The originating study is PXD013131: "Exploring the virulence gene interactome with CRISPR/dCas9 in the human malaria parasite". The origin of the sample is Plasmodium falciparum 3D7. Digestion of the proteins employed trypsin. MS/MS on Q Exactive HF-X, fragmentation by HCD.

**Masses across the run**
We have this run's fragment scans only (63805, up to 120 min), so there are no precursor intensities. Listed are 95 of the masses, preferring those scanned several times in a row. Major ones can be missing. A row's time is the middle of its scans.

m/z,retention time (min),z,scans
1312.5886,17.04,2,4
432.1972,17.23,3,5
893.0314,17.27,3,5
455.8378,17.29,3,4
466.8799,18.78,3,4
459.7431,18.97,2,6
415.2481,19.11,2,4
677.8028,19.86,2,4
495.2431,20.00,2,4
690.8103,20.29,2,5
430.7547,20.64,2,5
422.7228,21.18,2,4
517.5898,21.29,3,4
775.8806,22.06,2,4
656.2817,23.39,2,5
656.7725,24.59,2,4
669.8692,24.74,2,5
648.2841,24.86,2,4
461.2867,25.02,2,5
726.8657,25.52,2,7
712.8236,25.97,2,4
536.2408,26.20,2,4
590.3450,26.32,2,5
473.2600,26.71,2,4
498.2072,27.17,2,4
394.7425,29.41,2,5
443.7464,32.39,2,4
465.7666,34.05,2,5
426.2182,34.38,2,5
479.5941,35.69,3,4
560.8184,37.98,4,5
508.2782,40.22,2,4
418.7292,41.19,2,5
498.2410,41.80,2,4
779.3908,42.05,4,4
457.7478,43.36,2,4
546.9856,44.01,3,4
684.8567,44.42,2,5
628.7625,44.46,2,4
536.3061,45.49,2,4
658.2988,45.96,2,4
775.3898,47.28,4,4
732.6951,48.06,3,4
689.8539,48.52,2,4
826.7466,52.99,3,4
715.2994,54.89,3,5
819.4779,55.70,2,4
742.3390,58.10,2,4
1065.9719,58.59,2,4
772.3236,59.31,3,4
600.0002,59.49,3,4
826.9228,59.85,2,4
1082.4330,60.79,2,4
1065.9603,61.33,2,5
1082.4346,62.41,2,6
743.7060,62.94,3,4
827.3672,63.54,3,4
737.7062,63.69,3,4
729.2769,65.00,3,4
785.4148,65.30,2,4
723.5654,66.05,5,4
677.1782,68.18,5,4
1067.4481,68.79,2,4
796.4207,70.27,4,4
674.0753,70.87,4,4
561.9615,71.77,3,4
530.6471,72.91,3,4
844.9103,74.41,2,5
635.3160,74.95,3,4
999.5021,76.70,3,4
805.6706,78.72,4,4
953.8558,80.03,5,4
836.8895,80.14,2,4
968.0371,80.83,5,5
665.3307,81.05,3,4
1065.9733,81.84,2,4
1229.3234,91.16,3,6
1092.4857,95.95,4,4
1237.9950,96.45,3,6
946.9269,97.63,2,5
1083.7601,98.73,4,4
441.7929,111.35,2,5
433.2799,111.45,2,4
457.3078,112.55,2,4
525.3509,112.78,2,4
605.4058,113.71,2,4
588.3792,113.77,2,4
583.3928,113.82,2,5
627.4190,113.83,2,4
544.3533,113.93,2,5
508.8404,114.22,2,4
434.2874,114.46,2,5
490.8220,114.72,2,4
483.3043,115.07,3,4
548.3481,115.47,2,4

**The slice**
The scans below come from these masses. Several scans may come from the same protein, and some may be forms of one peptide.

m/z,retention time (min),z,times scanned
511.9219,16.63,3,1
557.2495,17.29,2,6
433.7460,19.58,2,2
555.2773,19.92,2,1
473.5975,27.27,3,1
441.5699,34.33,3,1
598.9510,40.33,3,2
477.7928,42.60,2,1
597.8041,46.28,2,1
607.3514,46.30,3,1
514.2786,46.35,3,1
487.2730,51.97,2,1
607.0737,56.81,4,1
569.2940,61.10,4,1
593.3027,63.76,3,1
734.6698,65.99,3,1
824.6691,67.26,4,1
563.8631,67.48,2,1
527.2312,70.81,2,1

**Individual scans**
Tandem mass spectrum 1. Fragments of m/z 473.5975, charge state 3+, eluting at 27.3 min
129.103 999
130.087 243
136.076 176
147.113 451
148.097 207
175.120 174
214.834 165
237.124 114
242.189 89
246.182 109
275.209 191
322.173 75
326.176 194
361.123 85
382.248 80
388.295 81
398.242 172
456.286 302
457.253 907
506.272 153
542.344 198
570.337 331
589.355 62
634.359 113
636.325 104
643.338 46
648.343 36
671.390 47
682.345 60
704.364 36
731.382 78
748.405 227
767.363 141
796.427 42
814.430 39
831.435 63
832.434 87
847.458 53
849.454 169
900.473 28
Peptide: RVSNITNDMIKK
Estimated confidence: 99%
Ions assigned:
129.103 999 y1-H2O
130.087 243 y1-NH3
136.076 176 ?
147.113 451 y1
148.097 207 ?
175.120 174 ?
214.834 165 ?
237.124 114 ?
242.189 89 internal IK
246.182 109 ?
275.209 191 y2
322.173 75 ?
326.176 194 ?
361.123 85 ?
382.248 80 ?
388.295 81 y3
398.242 172 ?
456.286 302 ?
457.253 907 b4
506.272 153 ?
542.344 198 a5
570.337 331 b5
589.355 62 ?
634.359 113 y5
636.325 104 ?
643.338 46 ?
648.343 36 ?
671.390 47 b6
682.345 60 ?
704.364 36 ?
731.382 78 y6-NH3
748.405 227 y6
767.363 141 ?
796.427 42 ?
814.430 39 ?
831.435 63 y7-H2O
832.434 87 y7-NH3
847.458 53 ?
849.454 169 y7
900.473 28 ?

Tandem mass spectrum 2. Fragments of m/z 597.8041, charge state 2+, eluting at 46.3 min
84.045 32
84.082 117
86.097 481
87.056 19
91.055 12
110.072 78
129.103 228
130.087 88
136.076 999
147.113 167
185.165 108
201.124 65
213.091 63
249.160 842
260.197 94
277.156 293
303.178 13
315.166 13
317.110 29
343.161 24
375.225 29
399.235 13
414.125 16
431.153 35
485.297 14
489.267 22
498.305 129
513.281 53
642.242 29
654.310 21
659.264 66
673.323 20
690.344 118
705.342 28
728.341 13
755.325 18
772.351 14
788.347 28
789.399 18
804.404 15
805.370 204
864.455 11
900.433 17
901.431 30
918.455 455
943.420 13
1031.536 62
Peptide: YLLDNSNDIK
Estimated confidence: 99%
Ions assigned:
84.045 32 ?
84.082 117 K-NH3 immonium
86.097 481 L/I immonium
87.056 19 N immonium
91.055 12 ?
110.072 78 ?
129.103 228 y1-H2O
130.087 88 y1-NH3
136.076 999 Y immonium
147.113 167 y1
185.165 108 ?
201.124 65 ?
213.091 63 ?
249.160 842 a2
260.197 94 y2
277.156 293 b2
303.178 13 ?
315.166 13 ?
317.110 29 internal DNS
343.161 24 internal LDN
375.225 29 y3
399.235 13 ?
414.125 16 ?
431.153 35 internal DNSN
485.297 14 ?
489.267 22 y4
498.305 129 ?
513.281 53 ?
642.242 29 ?
654.310 21 ?
659.264 66 ?
673.323 20 y6-NH3
690.344 118 y6
705.342 28 ?
728.341 13 ?
755.325 18 ?
772.351 14 ?
788.347 28 y7-NH3
789.399 18 ?
804.404 15 ?
805.370 204 y7
864.455 11 ?
900.433 17 ?
901.431 30 y8-NH3
918.455 455 y8
943.420 13 ?
1031.536 62 y9

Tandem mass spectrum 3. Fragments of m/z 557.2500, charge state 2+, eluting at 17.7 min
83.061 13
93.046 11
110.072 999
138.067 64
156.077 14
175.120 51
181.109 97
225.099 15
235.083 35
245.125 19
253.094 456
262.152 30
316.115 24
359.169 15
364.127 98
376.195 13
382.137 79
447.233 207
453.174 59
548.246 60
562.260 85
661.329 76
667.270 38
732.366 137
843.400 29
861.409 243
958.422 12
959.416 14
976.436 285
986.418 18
Peptide: unassigned

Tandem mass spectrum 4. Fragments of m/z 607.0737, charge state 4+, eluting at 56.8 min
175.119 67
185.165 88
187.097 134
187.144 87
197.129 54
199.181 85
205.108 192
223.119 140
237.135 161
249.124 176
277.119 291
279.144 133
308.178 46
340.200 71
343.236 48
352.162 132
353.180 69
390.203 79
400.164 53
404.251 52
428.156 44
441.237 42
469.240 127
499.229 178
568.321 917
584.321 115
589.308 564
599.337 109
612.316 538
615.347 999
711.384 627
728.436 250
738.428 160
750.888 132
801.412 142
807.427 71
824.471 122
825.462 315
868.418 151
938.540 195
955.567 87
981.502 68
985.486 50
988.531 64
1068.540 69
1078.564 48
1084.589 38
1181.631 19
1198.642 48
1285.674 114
Peptide: VHDFLVLTSQSNENLLPNKEK
Estimated confidence: 99%
Ions assigned:
175.119 67 ?
185.165 88 ?
187.097 134 ?
187.144 87 ?
197.129 54 ?
199.181 85 ?
205.108 192 ?
223.119 140 ?
237.135 161 b2
249.124 176 ?
277.119 291 ?
279.144 133 ?
308.178 46 y5^2
340.200 71 internal PNK
343.236 48 ?
352.162 132 b3
353.180 69 ?
390.203 79 ?
400.164 53 internal HDF
404.251 52 y3
428.156 44 ?
441.237 42 ?
469.240 127 internal PNKE
499.229 178 b4
568.321 917 ?
584.321 115 a5
589.308 564 ?
599.337 109 ?
612.316 538 b5
615.347 999 y5
711.384 627 b6
728.436 250 y6
738.428 160 ?
750.888 132 y13^2
801.412 142 y14^2
807.427 71 ?
824.471 122 b7
825.462 315 ?
868.418 151 ?
938.540 195 y8-NH3
955.567 87 y8
981.502 68 ?
985.486 50 ?
988.531 64 ?
1068.540 69 ?
1078.564 48 ?
1084.589 38 y9
1181.631 19 y10-NH3
1198.642 48 y10
1285.674 114 y11
Probable co-eluting peptide: FELSGIPPAQR (2+), giving y1 (175.119), b2 (277.119), b3 (390.203), y5 (568.321), y7 (738.428), y8 (825.462)

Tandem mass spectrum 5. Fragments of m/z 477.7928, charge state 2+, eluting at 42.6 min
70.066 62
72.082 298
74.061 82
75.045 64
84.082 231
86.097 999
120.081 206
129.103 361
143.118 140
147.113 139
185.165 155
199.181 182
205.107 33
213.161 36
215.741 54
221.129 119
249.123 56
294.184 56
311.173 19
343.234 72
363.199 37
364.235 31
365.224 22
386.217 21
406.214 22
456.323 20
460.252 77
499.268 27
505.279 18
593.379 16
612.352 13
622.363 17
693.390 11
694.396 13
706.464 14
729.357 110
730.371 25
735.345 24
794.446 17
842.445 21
Peptide: TFIHIPVK
Estimated confidence: 99%
Ions assigned:
70.066 62 P immonium
72.082 298 V immonium
74.061 82 a1
75.045 64 ?
84.082 231 K-NH3 immonium
86.097 999 L/I immonium
120.081 206 F immonium
129.103 361 y1-H2O
143.118 140 ?
147.113 139 y1
185.165 155 ?
199.181 182 ?
205.107 33 ?
213.161 36 ?
215.741 54 ?
221.129 119 a2
249.123 56 b2
294.184 56 ?
311.173 19 ?
343.234 72 y3
363.199 37 ?
364.235 31 internal IHI
365.224 22 ?
386.217 21 ?
406.214 22 ?
456.323 20 y4
460.252 77 ?
499.268 27 b4
505.279 18 ?
593.379 16 y5
612.352 13 b5
622.363 17 ?
693.390 11 ?
694.396 13 ?
706.464 14 y6
729.357 110 ?
730.371 25 ?
735.345 24 ?
794.446 17 ?
842.445 21 ?

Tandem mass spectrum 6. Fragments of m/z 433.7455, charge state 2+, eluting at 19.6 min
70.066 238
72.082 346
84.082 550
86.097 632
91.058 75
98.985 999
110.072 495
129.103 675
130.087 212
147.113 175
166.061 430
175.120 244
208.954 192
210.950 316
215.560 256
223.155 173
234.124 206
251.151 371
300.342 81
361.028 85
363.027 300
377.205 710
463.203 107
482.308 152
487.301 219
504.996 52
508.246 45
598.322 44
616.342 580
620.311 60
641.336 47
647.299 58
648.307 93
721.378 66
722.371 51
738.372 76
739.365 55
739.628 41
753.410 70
Peptide: IHEQIAR
Estimated confidence: 98%
Ions assigned:
70.066 238 ?
72.082 346 ?
84.082 550 ?
86.097 632 L/I immonium
91.058 75 ?
98.985 999 ?
110.072 495 H immonium
129.103 675 ?
130.087 212 ?
147.113 175 ?
166.061 430 ?
175.120 244 y1
208.954 192 ?
210.950 316 ?
215.560 256 ?
223.155 173 a2
234.124 206 ?
251.151 371 b2
300.342 81 ?
361.028 85 ?
363.027 300 ?
377.205 710 y6^2
463.203 107 ?
482.308 152 ?
487.301 219 y4
504.996 52 ?
508.246 45 ?
598.322 44 ?
616.342 580 y5
620.311 60 ?
641.336 47 ?
647.299 58 ?
648.307 93 ?
721.378 66 ?
722.371 51 ?
738.372 76 ?
739.365 55 ?
739.628 41 ?
753.410 70 y6

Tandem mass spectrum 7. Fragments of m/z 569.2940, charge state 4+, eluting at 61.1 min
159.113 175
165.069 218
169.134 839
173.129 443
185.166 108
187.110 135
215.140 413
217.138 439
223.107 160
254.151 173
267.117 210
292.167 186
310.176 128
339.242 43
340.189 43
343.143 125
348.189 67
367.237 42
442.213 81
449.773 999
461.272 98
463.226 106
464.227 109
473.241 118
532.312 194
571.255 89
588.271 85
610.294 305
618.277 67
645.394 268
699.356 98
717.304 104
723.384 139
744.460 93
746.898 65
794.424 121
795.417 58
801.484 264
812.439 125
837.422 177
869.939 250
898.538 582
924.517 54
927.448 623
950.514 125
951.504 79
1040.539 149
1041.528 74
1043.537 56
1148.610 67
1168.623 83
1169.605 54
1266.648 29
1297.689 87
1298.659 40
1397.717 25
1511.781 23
Peptide: LMYKPMNVEKLPLEDYYK
Estimated confidence: 99%
Ions assigned:
159.113 175 ?
165.069 218 ?
169.134 839 ?
173.129 443 ?
185.166 108 ?
187.110 135 ?
215.140 413 ?
217.138 439 a2
223.107 160 ?
254.151 173 ?
267.117 210 ?
292.167 186 y2-H2O
310.176 128 y2
339.242 43 internal KLP
340.189 43 internal PLE
343.143 125 internal PMN
348.189 67 ?
367.237 42 ?
442.213 81 internal PMNV
449.773 999 ?
461.272 98 ?
463.226 106 ?
464.227 109 y7^2
473.241 118 y3
532.312 194 ?
571.255 89 internal PMNVE
588.271 85 y4
610.294 305 ?
618.277 67 internal PLEDY
645.394 268 ?
699.356 98 internal PMNVEK
717.304 104 y5
723.384 139 ?
744.460 93 ?
746.898 65 y12-H2O^2
794.424 121 ?
795.417 58 ?
801.484 264 ?
812.439 125 ?
837.422 177 ?
869.939 250 y14^2
898.538 582 ?
924.517 54 ?
927.448 623 y7
950.514 125 ?
951.504 79 ?
1040.539 149 y8
1041.528 74 ?
1043.537 56 ?
1148.610 67 ?
1168.623 83 y9
1169.605 54 ?
1266.648 29 ?
1297.689 87 y10
1298.659 40 ?
1397.717 25 ?
1511.781 23 ?

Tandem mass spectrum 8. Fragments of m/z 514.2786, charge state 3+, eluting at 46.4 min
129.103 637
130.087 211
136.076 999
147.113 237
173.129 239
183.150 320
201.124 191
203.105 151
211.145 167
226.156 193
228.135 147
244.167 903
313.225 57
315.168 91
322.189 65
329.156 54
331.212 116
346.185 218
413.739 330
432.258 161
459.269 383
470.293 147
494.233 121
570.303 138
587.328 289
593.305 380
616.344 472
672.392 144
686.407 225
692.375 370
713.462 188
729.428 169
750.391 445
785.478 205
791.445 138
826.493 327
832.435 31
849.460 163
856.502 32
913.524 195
Peptide: IHAGDVVVYQINGR
Estimated confidence: 99%
Ions assigned:
129.103 637 ?
130.087 211 ?
136.076 999 Y immonium
147.113 237 ?
173.129 239 ?
183.150 320 ?
201.124 191 ?
203.105 151 ?
211.145 167 ?
226.156 193 ?
228.135 147 ?
244.167 903 ?
313.225 57 ?
315.168 91 ?
322.189 65 b3
329.156 54 y3-NH3
331.212 116 ?
346.185 218 y3
413.739 330 ?
432.258 161 ?
459.269 383 y4
470.293 147 ?
494.233 121 b5
570.303 138 y5-NH3
587.328 289 y5
593.305 380 b6
616.344 472 ?
672.392 144 ?
686.407 225 ?
692.375 370 b7
713.462 188 ?
729.428 169 ?
750.391 445 y6
785.478 205 ?
791.445 138 b8
826.493 327 ?
832.435 31 y7-NH3
849.460 163 y7
856.502 32 ?
913.524 195 ?

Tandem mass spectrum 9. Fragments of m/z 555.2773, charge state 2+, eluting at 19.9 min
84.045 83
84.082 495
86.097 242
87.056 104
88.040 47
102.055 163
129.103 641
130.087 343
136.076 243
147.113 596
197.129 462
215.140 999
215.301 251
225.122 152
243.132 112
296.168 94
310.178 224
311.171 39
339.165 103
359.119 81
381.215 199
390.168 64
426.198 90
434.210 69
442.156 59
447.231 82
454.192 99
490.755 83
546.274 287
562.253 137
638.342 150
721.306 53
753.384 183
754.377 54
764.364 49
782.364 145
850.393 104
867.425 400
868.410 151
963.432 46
Peptide: ELNDEKAYK
Estimated confidence: 99%
Ions assigned:
84.045 83 E-H2O immonium
84.082 495 K-NH3 immonium
86.097 242 L/I immonium
87.056 104 N immonium
88.040 47 D immonium
102.055 163 a1
129.103 641 y1-H2O
130.087 343 y1-NH3
136.076 243 Y immonium
147.113 596 y1
197.129 462 ?
215.140 999 a2
215.301 251 ?
225.122 152 b2-H2O
243.132 112 b2
296.168 94 ?
310.178 224 y2
311.171 39 y5-NH3^2
339.165 103 b3-H2O
359.119 81 internal NDE
381.215 199 y3
390.168 64 ?
426.198 90 ?
434.210 69 y7^2
442.156 59 ?
447.231 82 ?
454.192 99 b4-H2O
490.755 83 y8^2
546.274 287 parent-H2O^2
562.253 137 ?
638.342 150 y5
721.306 53 ?
753.384 183 y6
754.377 54 ?
764.364 49 ?
782.364 145 b7-H2O
850.393 104 y7-NH3
867.425 400 y7
868.410 151 ?
963.432 46 b8

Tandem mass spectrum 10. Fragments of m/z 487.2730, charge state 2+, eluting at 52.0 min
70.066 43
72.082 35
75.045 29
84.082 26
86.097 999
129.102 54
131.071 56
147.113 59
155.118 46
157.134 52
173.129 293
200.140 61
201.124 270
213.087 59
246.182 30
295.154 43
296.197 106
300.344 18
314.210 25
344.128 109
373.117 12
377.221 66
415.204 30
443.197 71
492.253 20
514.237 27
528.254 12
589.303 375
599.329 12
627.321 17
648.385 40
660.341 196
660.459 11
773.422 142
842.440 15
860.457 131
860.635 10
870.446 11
Peptide: LSLAPDMVK
Estimated confidence: 99%
Ions assigned:
70.066 43 P immonium
72.082 35 V immonium
75.045 29 ?
84.082 26 K-NH3 immonium
86.097 999 L/I immonium
129.102 54 y1-H2O
131.071 56 ?
147.113 59 y1
155.118 46 ?
157.134 52 ?
173.129 293 a2
200.140 61 ?
201.124 270 b2
213.087 59 internal PD
246.182 30 y2
295.154 43 y5^2
296.197 106 b3-H2O
300.344 18 ?
314.210 25 b3
344.128 109 internal PDM
373.117 12 ?
377.221 66 y3
415.204 30 ?
443.197 71 internal PDMV
492.253 20 y4
514.237 27 ?
528.254 12 ?
589.303 375 y5
599.329 12 ?
627.321 17 ?
648.385 40 ?
660.341 196 y6
660.459 11 ?
773.422 142 y7
842.440 15 y8-H2O
860.457 131 y8
860.635 10 ?
870.446 11 ?

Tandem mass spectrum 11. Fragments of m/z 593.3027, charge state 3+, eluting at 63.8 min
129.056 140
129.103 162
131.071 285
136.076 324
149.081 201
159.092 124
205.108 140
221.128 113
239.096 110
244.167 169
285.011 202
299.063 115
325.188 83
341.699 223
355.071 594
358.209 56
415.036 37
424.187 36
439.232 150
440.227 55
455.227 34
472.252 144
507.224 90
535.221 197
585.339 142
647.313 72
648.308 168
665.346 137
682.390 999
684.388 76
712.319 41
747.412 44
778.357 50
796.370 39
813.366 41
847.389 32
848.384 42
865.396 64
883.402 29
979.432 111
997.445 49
Peptide: QPYYLMSNVPLNNPK
Estimated confidence: 99%
Ions assigned:
129.056 140 ?
129.103 162 y1-H2O
131.071 285 ?
136.076 324 Y immonium
149.081 201 ?
159.092 124 ?
205.108 140 ?
221.128 113 ?
239.096 110 ?
244.167 169 y2
285.011 202 ?
299.063 115 ?
325.188 83 internal PLN
341.699 223 y6^2
355.071 594 ?
358.209 56 y3
415.036 37 ?
424.187 36 internal PYY
439.232 150 internal PLNN
440.227 55 ?
455.227 34 y4-NH3
472.252 144 y4
507.224 90 ?
535.221 197 b4-NH3
585.339 142 y5
647.313 72 b5-H2O
648.308 168 b5-NH3
665.346 137 ?
682.390 999 y6
684.388 76 ?
712.319 41 ?
747.412 44 ?
778.357 50 b6-H2O
796.370 39 b6
813.366 41 ?
847.389 32 ?
848.384 42 ?
865.396 64 b7-H2O
883.402 29 b7
979.432 111 b8-H2O
997.445 49 b8

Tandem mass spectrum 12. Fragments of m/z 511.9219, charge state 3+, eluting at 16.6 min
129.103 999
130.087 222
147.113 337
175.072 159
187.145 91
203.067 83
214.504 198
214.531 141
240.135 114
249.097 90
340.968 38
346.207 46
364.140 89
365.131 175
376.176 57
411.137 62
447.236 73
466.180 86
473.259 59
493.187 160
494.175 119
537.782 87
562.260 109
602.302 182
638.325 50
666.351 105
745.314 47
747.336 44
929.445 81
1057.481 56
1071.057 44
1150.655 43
Peptide: DSKEENRSEIAQK
Estimated confidence: 98%
Ions assigned:
129.103 999 y1-H2O
130.087 222 y1-NH3
147.113 337 y1
175.072 159 a2
187.145 91 ?
203.067 83 b2
214.504 198 ?
214.531 141 ?
240.135 114 ?
249.097 90 ?
340.968 38 ?
346.207 46 y3
364.140 89 ?
365.131 175 ?
376.176 57 ?
411.137 62 ?
447.236 73 ?
466.180 86 ?
473.259 59 y8^2
493.187 160 ?
494.175 119 ?
537.782 87 y9^2
562.260 109 ?
602.302 182 y10^2
638.325 50 ?
666.351 105 y11^2
745.314 47 ?
747.336 44 ?
929.445 81 ?
1057.481 56 ?
1071.057 44 ?
1150.655 43 ?

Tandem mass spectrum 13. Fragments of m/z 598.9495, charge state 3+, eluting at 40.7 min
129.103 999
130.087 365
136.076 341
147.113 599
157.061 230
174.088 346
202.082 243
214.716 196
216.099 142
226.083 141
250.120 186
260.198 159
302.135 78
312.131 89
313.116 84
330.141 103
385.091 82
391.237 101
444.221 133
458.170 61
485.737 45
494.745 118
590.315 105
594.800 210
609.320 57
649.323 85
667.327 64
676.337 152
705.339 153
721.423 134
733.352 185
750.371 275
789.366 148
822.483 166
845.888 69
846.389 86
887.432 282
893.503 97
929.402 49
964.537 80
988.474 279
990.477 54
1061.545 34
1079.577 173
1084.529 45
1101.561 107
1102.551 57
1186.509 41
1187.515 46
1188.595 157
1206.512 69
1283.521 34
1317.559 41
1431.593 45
Peptide: NSQNYSLTHTEEMIK
Estimated confidence: 99%
Ions assigned:
129.103 999 y1-H2O
130.087 365 y1-NH3
136.076 341 Y immonium
147.113 599 y1
157.061 230 ?
174.088 346 a2
202.082 243 b2
214.716 196 ?
216.099 142 internal SQ
226.083 141 ?
250.120 186 ?
260.198 159 y2
302.135 78 ?
312.131 89 b3-H2O
313.116 84 b3-NH3
330.141 103 b3
385.091 82 ?
391.237 101 y3
444.221 133 y7^2
458.170 61 ?
485.737 45 y8-H2O^2
494.745 118 y8^2
590.315 105 ?
594.800 210 y10^2
609.320 57 ?
649.323 85 y5
667.327 64 y11-H2O^2
676.337 152 y11^2
705.339 153 ?
721.423 134 ?
733.352 185 y12^2
750.371 275 y6
789.366 148 ?
822.483 166 ?
845.888 69 ?
846.389 86 ?
887.432 282 y7
893.503 97 ?
929.402 49 ?
964.537 80 ?
988.474 279 y8
990.477 54 ?
1061.545 34 ?
1079.577 173 ?
1084.529 45 y9-NH3
1101.561 107 y9
1102.551 57 ?
1186.509 41 ?
1187.515 46 ?
1188.595 157 y10
1206.512 69 ?
1283.521 34 ?
1317.559 41 ?
1431.593 45 ?

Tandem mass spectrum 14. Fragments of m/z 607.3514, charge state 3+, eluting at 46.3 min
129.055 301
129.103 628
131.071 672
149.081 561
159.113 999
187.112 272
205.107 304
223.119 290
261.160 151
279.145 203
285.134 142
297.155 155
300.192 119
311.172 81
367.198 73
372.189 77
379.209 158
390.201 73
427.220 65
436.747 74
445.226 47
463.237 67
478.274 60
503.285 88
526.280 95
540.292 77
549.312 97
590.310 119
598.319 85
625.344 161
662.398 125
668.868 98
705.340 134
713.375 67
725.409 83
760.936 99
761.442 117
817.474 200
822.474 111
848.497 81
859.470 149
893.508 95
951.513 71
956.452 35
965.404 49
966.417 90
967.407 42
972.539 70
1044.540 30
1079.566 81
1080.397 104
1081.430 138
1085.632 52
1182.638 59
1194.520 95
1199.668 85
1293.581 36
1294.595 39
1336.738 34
Peptide: SVIALHNLINNKIENK
Estimated confidence: 99%
Ions assigned:
129.055 301 ?
129.103 628 y1-H2O
131.071 672 ?
149.081 561 ?
159.113 999 a2
187.112 272 ?
205.107 304 ?
223.119 290 ?
261.160 151 y2
279.145 203 ?
285.134 142 ?
297.155 155 ?
300.192 119 b3
311.172 81 ?
367.198 73 ?
372.189 77 y3-H2O
379.209 158 ?
390.201 73 y3
427.220 65 ?
436.747 74 ?
445.226 47 ?
463.237 67 ?
478.274 60 internal LHNL
503.285 88 y4
526.280 95 ?
540.292 77 ?
549.312 97 ?
590.310 119 ?
598.319 85 ?
625.344 161 ?
662.398 125 ?
668.868 98 y11^2
705.340 134 ?
713.375 67 ?
725.409 83 y12^2
760.936 99 y13^2
761.442 117 y13^2 isotope
817.474 200 y14^2
822.474 111 ?
848.497 81 b8
859.470 149 y7
893.508 95 ?
951.513 71 ?
956.452 35 ?
965.404 49 ?
966.417 90 ?
967.407 42 ?
972.539 70 y8
1044.540 30 ?
1079.566 81 ?
1080.397 104 ?
1081.430 138 ?
1085.632 52 y9
1182.638 59 y10-NH3
1194.520 95 ?
1199.668 85 y10
1293.581 36 ?
1294.595 39 ?
1336.738 34 y11

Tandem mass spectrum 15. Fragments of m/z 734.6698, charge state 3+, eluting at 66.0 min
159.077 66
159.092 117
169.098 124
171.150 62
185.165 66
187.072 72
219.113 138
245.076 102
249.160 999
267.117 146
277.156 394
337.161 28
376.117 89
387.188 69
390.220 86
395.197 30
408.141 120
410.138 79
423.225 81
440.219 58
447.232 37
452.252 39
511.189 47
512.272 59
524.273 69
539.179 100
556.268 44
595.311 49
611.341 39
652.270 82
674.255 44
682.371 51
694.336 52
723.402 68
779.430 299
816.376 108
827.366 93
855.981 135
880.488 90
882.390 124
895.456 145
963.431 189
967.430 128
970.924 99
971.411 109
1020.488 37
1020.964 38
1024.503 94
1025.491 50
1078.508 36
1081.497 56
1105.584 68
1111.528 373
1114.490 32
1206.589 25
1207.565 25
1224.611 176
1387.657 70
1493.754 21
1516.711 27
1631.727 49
Peptide: YLYMDEYLSEGDKATFEK
Estimated confidence: 99%
Ions assigned:
159.077 66 internal EG-CO
159.092 117 ?
169.098 124 ?
171.150 62 ?
185.165 66 ?
187.072 72 internal EG
219.113 138 ?
245.076 102 internal DE
249.160 999 a2
267.117 146 ?
277.156 394 b2
337.161 28 ?
376.117 89 internal MDE
387.188 69 internal LSEG
390.220 86 ?
395.197 30 ?
408.141 120 internal DEY
410.138 79 internal YMD
423.225 81 y3
440.219 58 b3
447.232 37 ?
452.252 39 ?
511.189 47 ?
512.272 59 ?
524.273 69 y4
539.179 100 internal YMDE
556.268 44 y10^2
595.311 49 y5
611.341 39 ?
652.270 82 ?
674.255 44 ?
682.371 51 ?
694.336 52 y12^2
723.402 68 y6
779.430 299 ?
816.376 108 y14^2
827.366 93 ?
855.981 135 ?
880.488 90 ?
882.390 124 ?
895.456 145 y8
963.431 189 y16^2
967.430 128 ?
970.924 99 ?
971.411 109 ?
1020.488 37 ?
1020.964 38 ?
1024.503 94 y9
1025.491 50 ?
1078.508 36 ?
1081.497 56 ?
1105.584 68 ?
1111.528 373 y10
1114.490 32 ?
1206.589 25 y11-H2O
1207.565 25 ?
1224.611 176 y11
1387.657 70 y12
1493.754 21 ?
1516.711 27 y13
1631.727 49 y14

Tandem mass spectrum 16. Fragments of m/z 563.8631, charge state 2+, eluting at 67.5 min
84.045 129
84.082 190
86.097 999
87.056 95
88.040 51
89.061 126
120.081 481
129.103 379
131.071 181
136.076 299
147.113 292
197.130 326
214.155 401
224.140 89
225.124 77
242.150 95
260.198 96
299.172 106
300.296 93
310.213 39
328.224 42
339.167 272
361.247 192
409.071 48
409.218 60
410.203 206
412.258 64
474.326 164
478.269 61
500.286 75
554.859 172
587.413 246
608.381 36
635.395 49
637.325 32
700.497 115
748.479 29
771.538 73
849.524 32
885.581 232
Peptide: QINAIIITLK
Estimated confidence: 99%
Ions assigned:
84.045 129 Q-NH3 immonium
84.082 190 K-NH3 immonium
86.097 999 L/I immonium
87.056 95 N immonium
88.040 51 ?
89.061 126 ?
120.081 481 ?
129.103 379 y1-H2O
131.071 181 ?
136.076 299 ?
147.113 292 y1
197.130 326 ?
214.155 401 a2
224.140 89 b2-H2O
225.124 77 b2-NH3
242.150 95 b2
260.198 96 y2
299.172 106 internal INA
300.296 93 ?
310.213 39 internal IIT-H2O
328.224 42 internal IIT
339.167 272 b3-NH3
361.247 192 y3
409.071 48 ?
409.218 60 b4-H2O
410.203 206 b4-NH3
412.258 64 internal INAI
474.326 164 y4
478.269 61 ?
500.286 75 ?
554.859 172 parent-H2O^2
587.413 246 y5
608.381 36 ?
635.395 49 b6-H2O
637.325 32 ?
700.497 115 y6
748.479 29 b7-H2O
771.538 73 y7
849.524 32 b8-H2O
885.581 232 y8

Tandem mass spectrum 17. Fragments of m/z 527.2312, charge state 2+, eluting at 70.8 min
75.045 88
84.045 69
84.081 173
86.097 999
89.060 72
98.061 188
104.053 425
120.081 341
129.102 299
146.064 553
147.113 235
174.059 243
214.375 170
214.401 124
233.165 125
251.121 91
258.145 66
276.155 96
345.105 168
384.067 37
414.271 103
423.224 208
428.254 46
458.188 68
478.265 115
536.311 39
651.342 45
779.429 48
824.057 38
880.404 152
Peptide: (ac)-MDNDIFEK
Estimated confidence: 99%
Ions assigned:
75.045 88 ?
84.045 69 E-H2O immonium
84.081 173 K-NH3 immonium
86.097 999 L/I immonium
89.060 72 ?
98.061 188 ?
104.053 425 M immonium
120.081 341 F immonium
129.102 299 y1-H2O
146.064 553 a1
147.113 235 y1
174.059 243 b1
214.375 170 ?
214.401 124 ?
233.165 125 ?
251.121 91 ?
258.145 66 y2-H2O
276.155 96 y2
345.105 168 internal DND
384.067 37 ?
414.271 103 ?
423.224 208 y3
428.254 46 ?
458.188 68 internal DNDI
478.265 115 ?
536.311 39 y4
651.342 45 y5
779.429 48 ?
824.057 38 ?
880.404 152 y7

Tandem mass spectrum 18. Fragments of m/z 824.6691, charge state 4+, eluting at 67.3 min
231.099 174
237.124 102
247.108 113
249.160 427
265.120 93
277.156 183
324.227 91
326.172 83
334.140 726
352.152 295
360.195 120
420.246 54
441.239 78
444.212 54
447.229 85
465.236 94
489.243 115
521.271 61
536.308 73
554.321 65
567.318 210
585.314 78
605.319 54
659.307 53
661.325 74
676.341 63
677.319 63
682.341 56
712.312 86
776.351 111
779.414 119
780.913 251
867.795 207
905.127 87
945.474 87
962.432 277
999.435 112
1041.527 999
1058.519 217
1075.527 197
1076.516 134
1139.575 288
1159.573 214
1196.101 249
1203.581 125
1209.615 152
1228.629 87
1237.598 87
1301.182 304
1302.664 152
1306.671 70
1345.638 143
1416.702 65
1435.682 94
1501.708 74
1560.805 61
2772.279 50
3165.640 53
Peptide: STYLTEPILTEEHFNLTHKPVYDFSSVK
Estimated confidence: 90%
Ions assigned:
231.099 174 internal TE
237.124 102 internal TY-CO
247.108 113 internal TY-H2O
249.160 427 internal YL-CO
265.120 93 internal TY
277.156 183 internal YL
324.227 91 internal PIL
326.172 83 ?
334.140 726 b3-H2O
352.152 295 b3
360.195 120 internal PVY
420.246 54 y4
441.239 78 ?
444.212 54 ?
447.229 85 b4-H2O
465.236 94 b4
489.243 115 ?
521.271 61 y9^2
536.308 73 ?
554.321 65 internal PILTE
567.318 210 y5
585.314 78 y10^2
605.319 54 ?
659.307 53 ?
661.325 74 ?
676.341 63 ?
677.319 63 b6-H2O
682.341 56 y6
712.312 86 ?
776.351 111 ?
779.414 119 ?
780.913 251 ?
867.795 207 y22^3
905.127 87 ?
945.474 87 ?
962.432 277 ?
999.435 112 ?
1041.527 999 y9
1058.519 217 ?
1075.527 197 ?
1076.516 134 ?
1139.575 288 y19^2
1159.573 214 ?
1196.101 249 y20^2
1203.581 125 ?
1209.615 152 ?
1228.629 87 ?
1237.598 87 ?
1301.182 304 y22^2
1302.664 152 ?
1306.671 70 y11
1345.638 143 ?
1416.702 65 ?
1435.682 94 ?
1501.708 74 ?
1560.805 61 ?
2772.279 50 ?
3165.640 53 ?

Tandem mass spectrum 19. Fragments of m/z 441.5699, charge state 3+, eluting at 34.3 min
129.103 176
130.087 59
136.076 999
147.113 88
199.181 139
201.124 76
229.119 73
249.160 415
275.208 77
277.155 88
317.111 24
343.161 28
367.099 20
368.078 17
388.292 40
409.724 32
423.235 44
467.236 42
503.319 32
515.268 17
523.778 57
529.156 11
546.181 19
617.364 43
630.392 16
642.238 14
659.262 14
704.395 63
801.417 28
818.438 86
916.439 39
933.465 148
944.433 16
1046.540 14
Against scan 2, the neutral mass is about 128.09 Da heavier. Shared peaks include scan 2's b2 and y1. Shifted by that mass: scan 2's y2 to 388.292 (y3 here), y3 to 503.319 (y4 here), y4 to 617.364 (y5 here), y6 to 818.438 (y7 here), y7 to 933.465 (y8 here).
Peptide: YLLDNSNDIKK
Estimated confidence: 99%
Ions assigned:
129.103 176 y1-H2O
130.087 59 y1-NH3
136.076 999 Y immonium
147.113 88 y1
199.181 139 ?
201.124 76 internal LD-CO
229.119 73 internal LD
249.160 415 a2
275.208 77 y2
277.155 88 b2
317.111 24 internal DNS
343.161 28 internal LDN
367.099 20 ?
368.078 17 ?
388.292 40 y3
409.724 32 y7^2
423.235 44 ?
467.236 42 y8^2
503.319 32 y4
515.268 17 y9-NH3^2
523.778 57 y9^2
529.156 11 ?
546.181 19 ?
617.364 43 y5
630.392 16 ?
642.238 14 ?
659.262 14 ?
704.395 63 y6
801.417 28 y7-NH3
818.438 86 y7
916.439 39 y8-NH3
933.465 148 y8
944.433 16 ?
1046.540 14 ?

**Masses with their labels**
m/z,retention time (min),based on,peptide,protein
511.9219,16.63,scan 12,DSKEENRSEIAQK,RhopH2
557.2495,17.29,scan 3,unlabelled,-
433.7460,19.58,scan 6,IHEQIAR,RuvB-like helicase (Q8IIU3)
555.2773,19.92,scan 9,ELNDEKAYK,RhopH2
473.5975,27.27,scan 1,RVSNITNDMIKK,RhopH2
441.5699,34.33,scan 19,YLLDNSNDIKK,RhopH2
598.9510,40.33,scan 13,NSQNYSLTHTEEMIK,RhopH2
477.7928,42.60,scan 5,TFIHIPVK,"26S proteasome regulatory subunit RPN8, putative (Q8I323)"
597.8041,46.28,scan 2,YLLDNSNDIK,RhopH2
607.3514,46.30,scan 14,SVIALHNLINNKIENK,"26S proteasome regulatory subunit RPN8, putative (Q8I323)"
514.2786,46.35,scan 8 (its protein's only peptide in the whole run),IHAGDVVVYQINGR,SEC11 (rests on one peptide)
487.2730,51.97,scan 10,LSLAPDMVK,RhopH2
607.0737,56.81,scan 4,VHDFLVLTSQSNENLLPNKEK,RhopH2
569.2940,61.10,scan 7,LMYKPMNVEKLPLEDYYK,RhopH2
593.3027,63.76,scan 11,QPYYLMSNVPLNNPK,RhopH2
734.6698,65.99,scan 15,YLYMDEYLSEGDKATFEK,RhopH2
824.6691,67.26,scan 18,STYLTEPILTEEHFNLTHKPVYDFSSVK,RhopH2
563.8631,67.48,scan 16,QINAIIITLK,RuvB-like helicase (Q8IIU3)
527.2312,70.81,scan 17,(ac)-MDNDIFEK,"26S proteasome regulatory subunit RPN8, putative (Q8I323)"

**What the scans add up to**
- Scans 1, 2, 4, 7, 9, 10, 11, 12, 13, 15, 18 and 19: 12 peptides of High molecular weight rhoptry protein 2 (RhopH2, C0H571). These scans cover residues 52-69, 159-190, 354-362, 465-476, 803-817, 917-943, 1123-1135, 1174-1188 and 1295-1322 of its 1378 residues.
- Scans 5, 14 and 17: 3 peptides of 26S proteasome regulatory subunit RPN8, putative (PF3D7_0912900, Q8I323). These scans cover residues 1-8, 165-172 and 279-294 of its 338 residues.
- Scans 6 and 16: 2 peptides of RuvB-like helicase (PF3D7_1106000, Q8IIU3). These scans cover residues 173-182 and 196-202 of its 475 residues.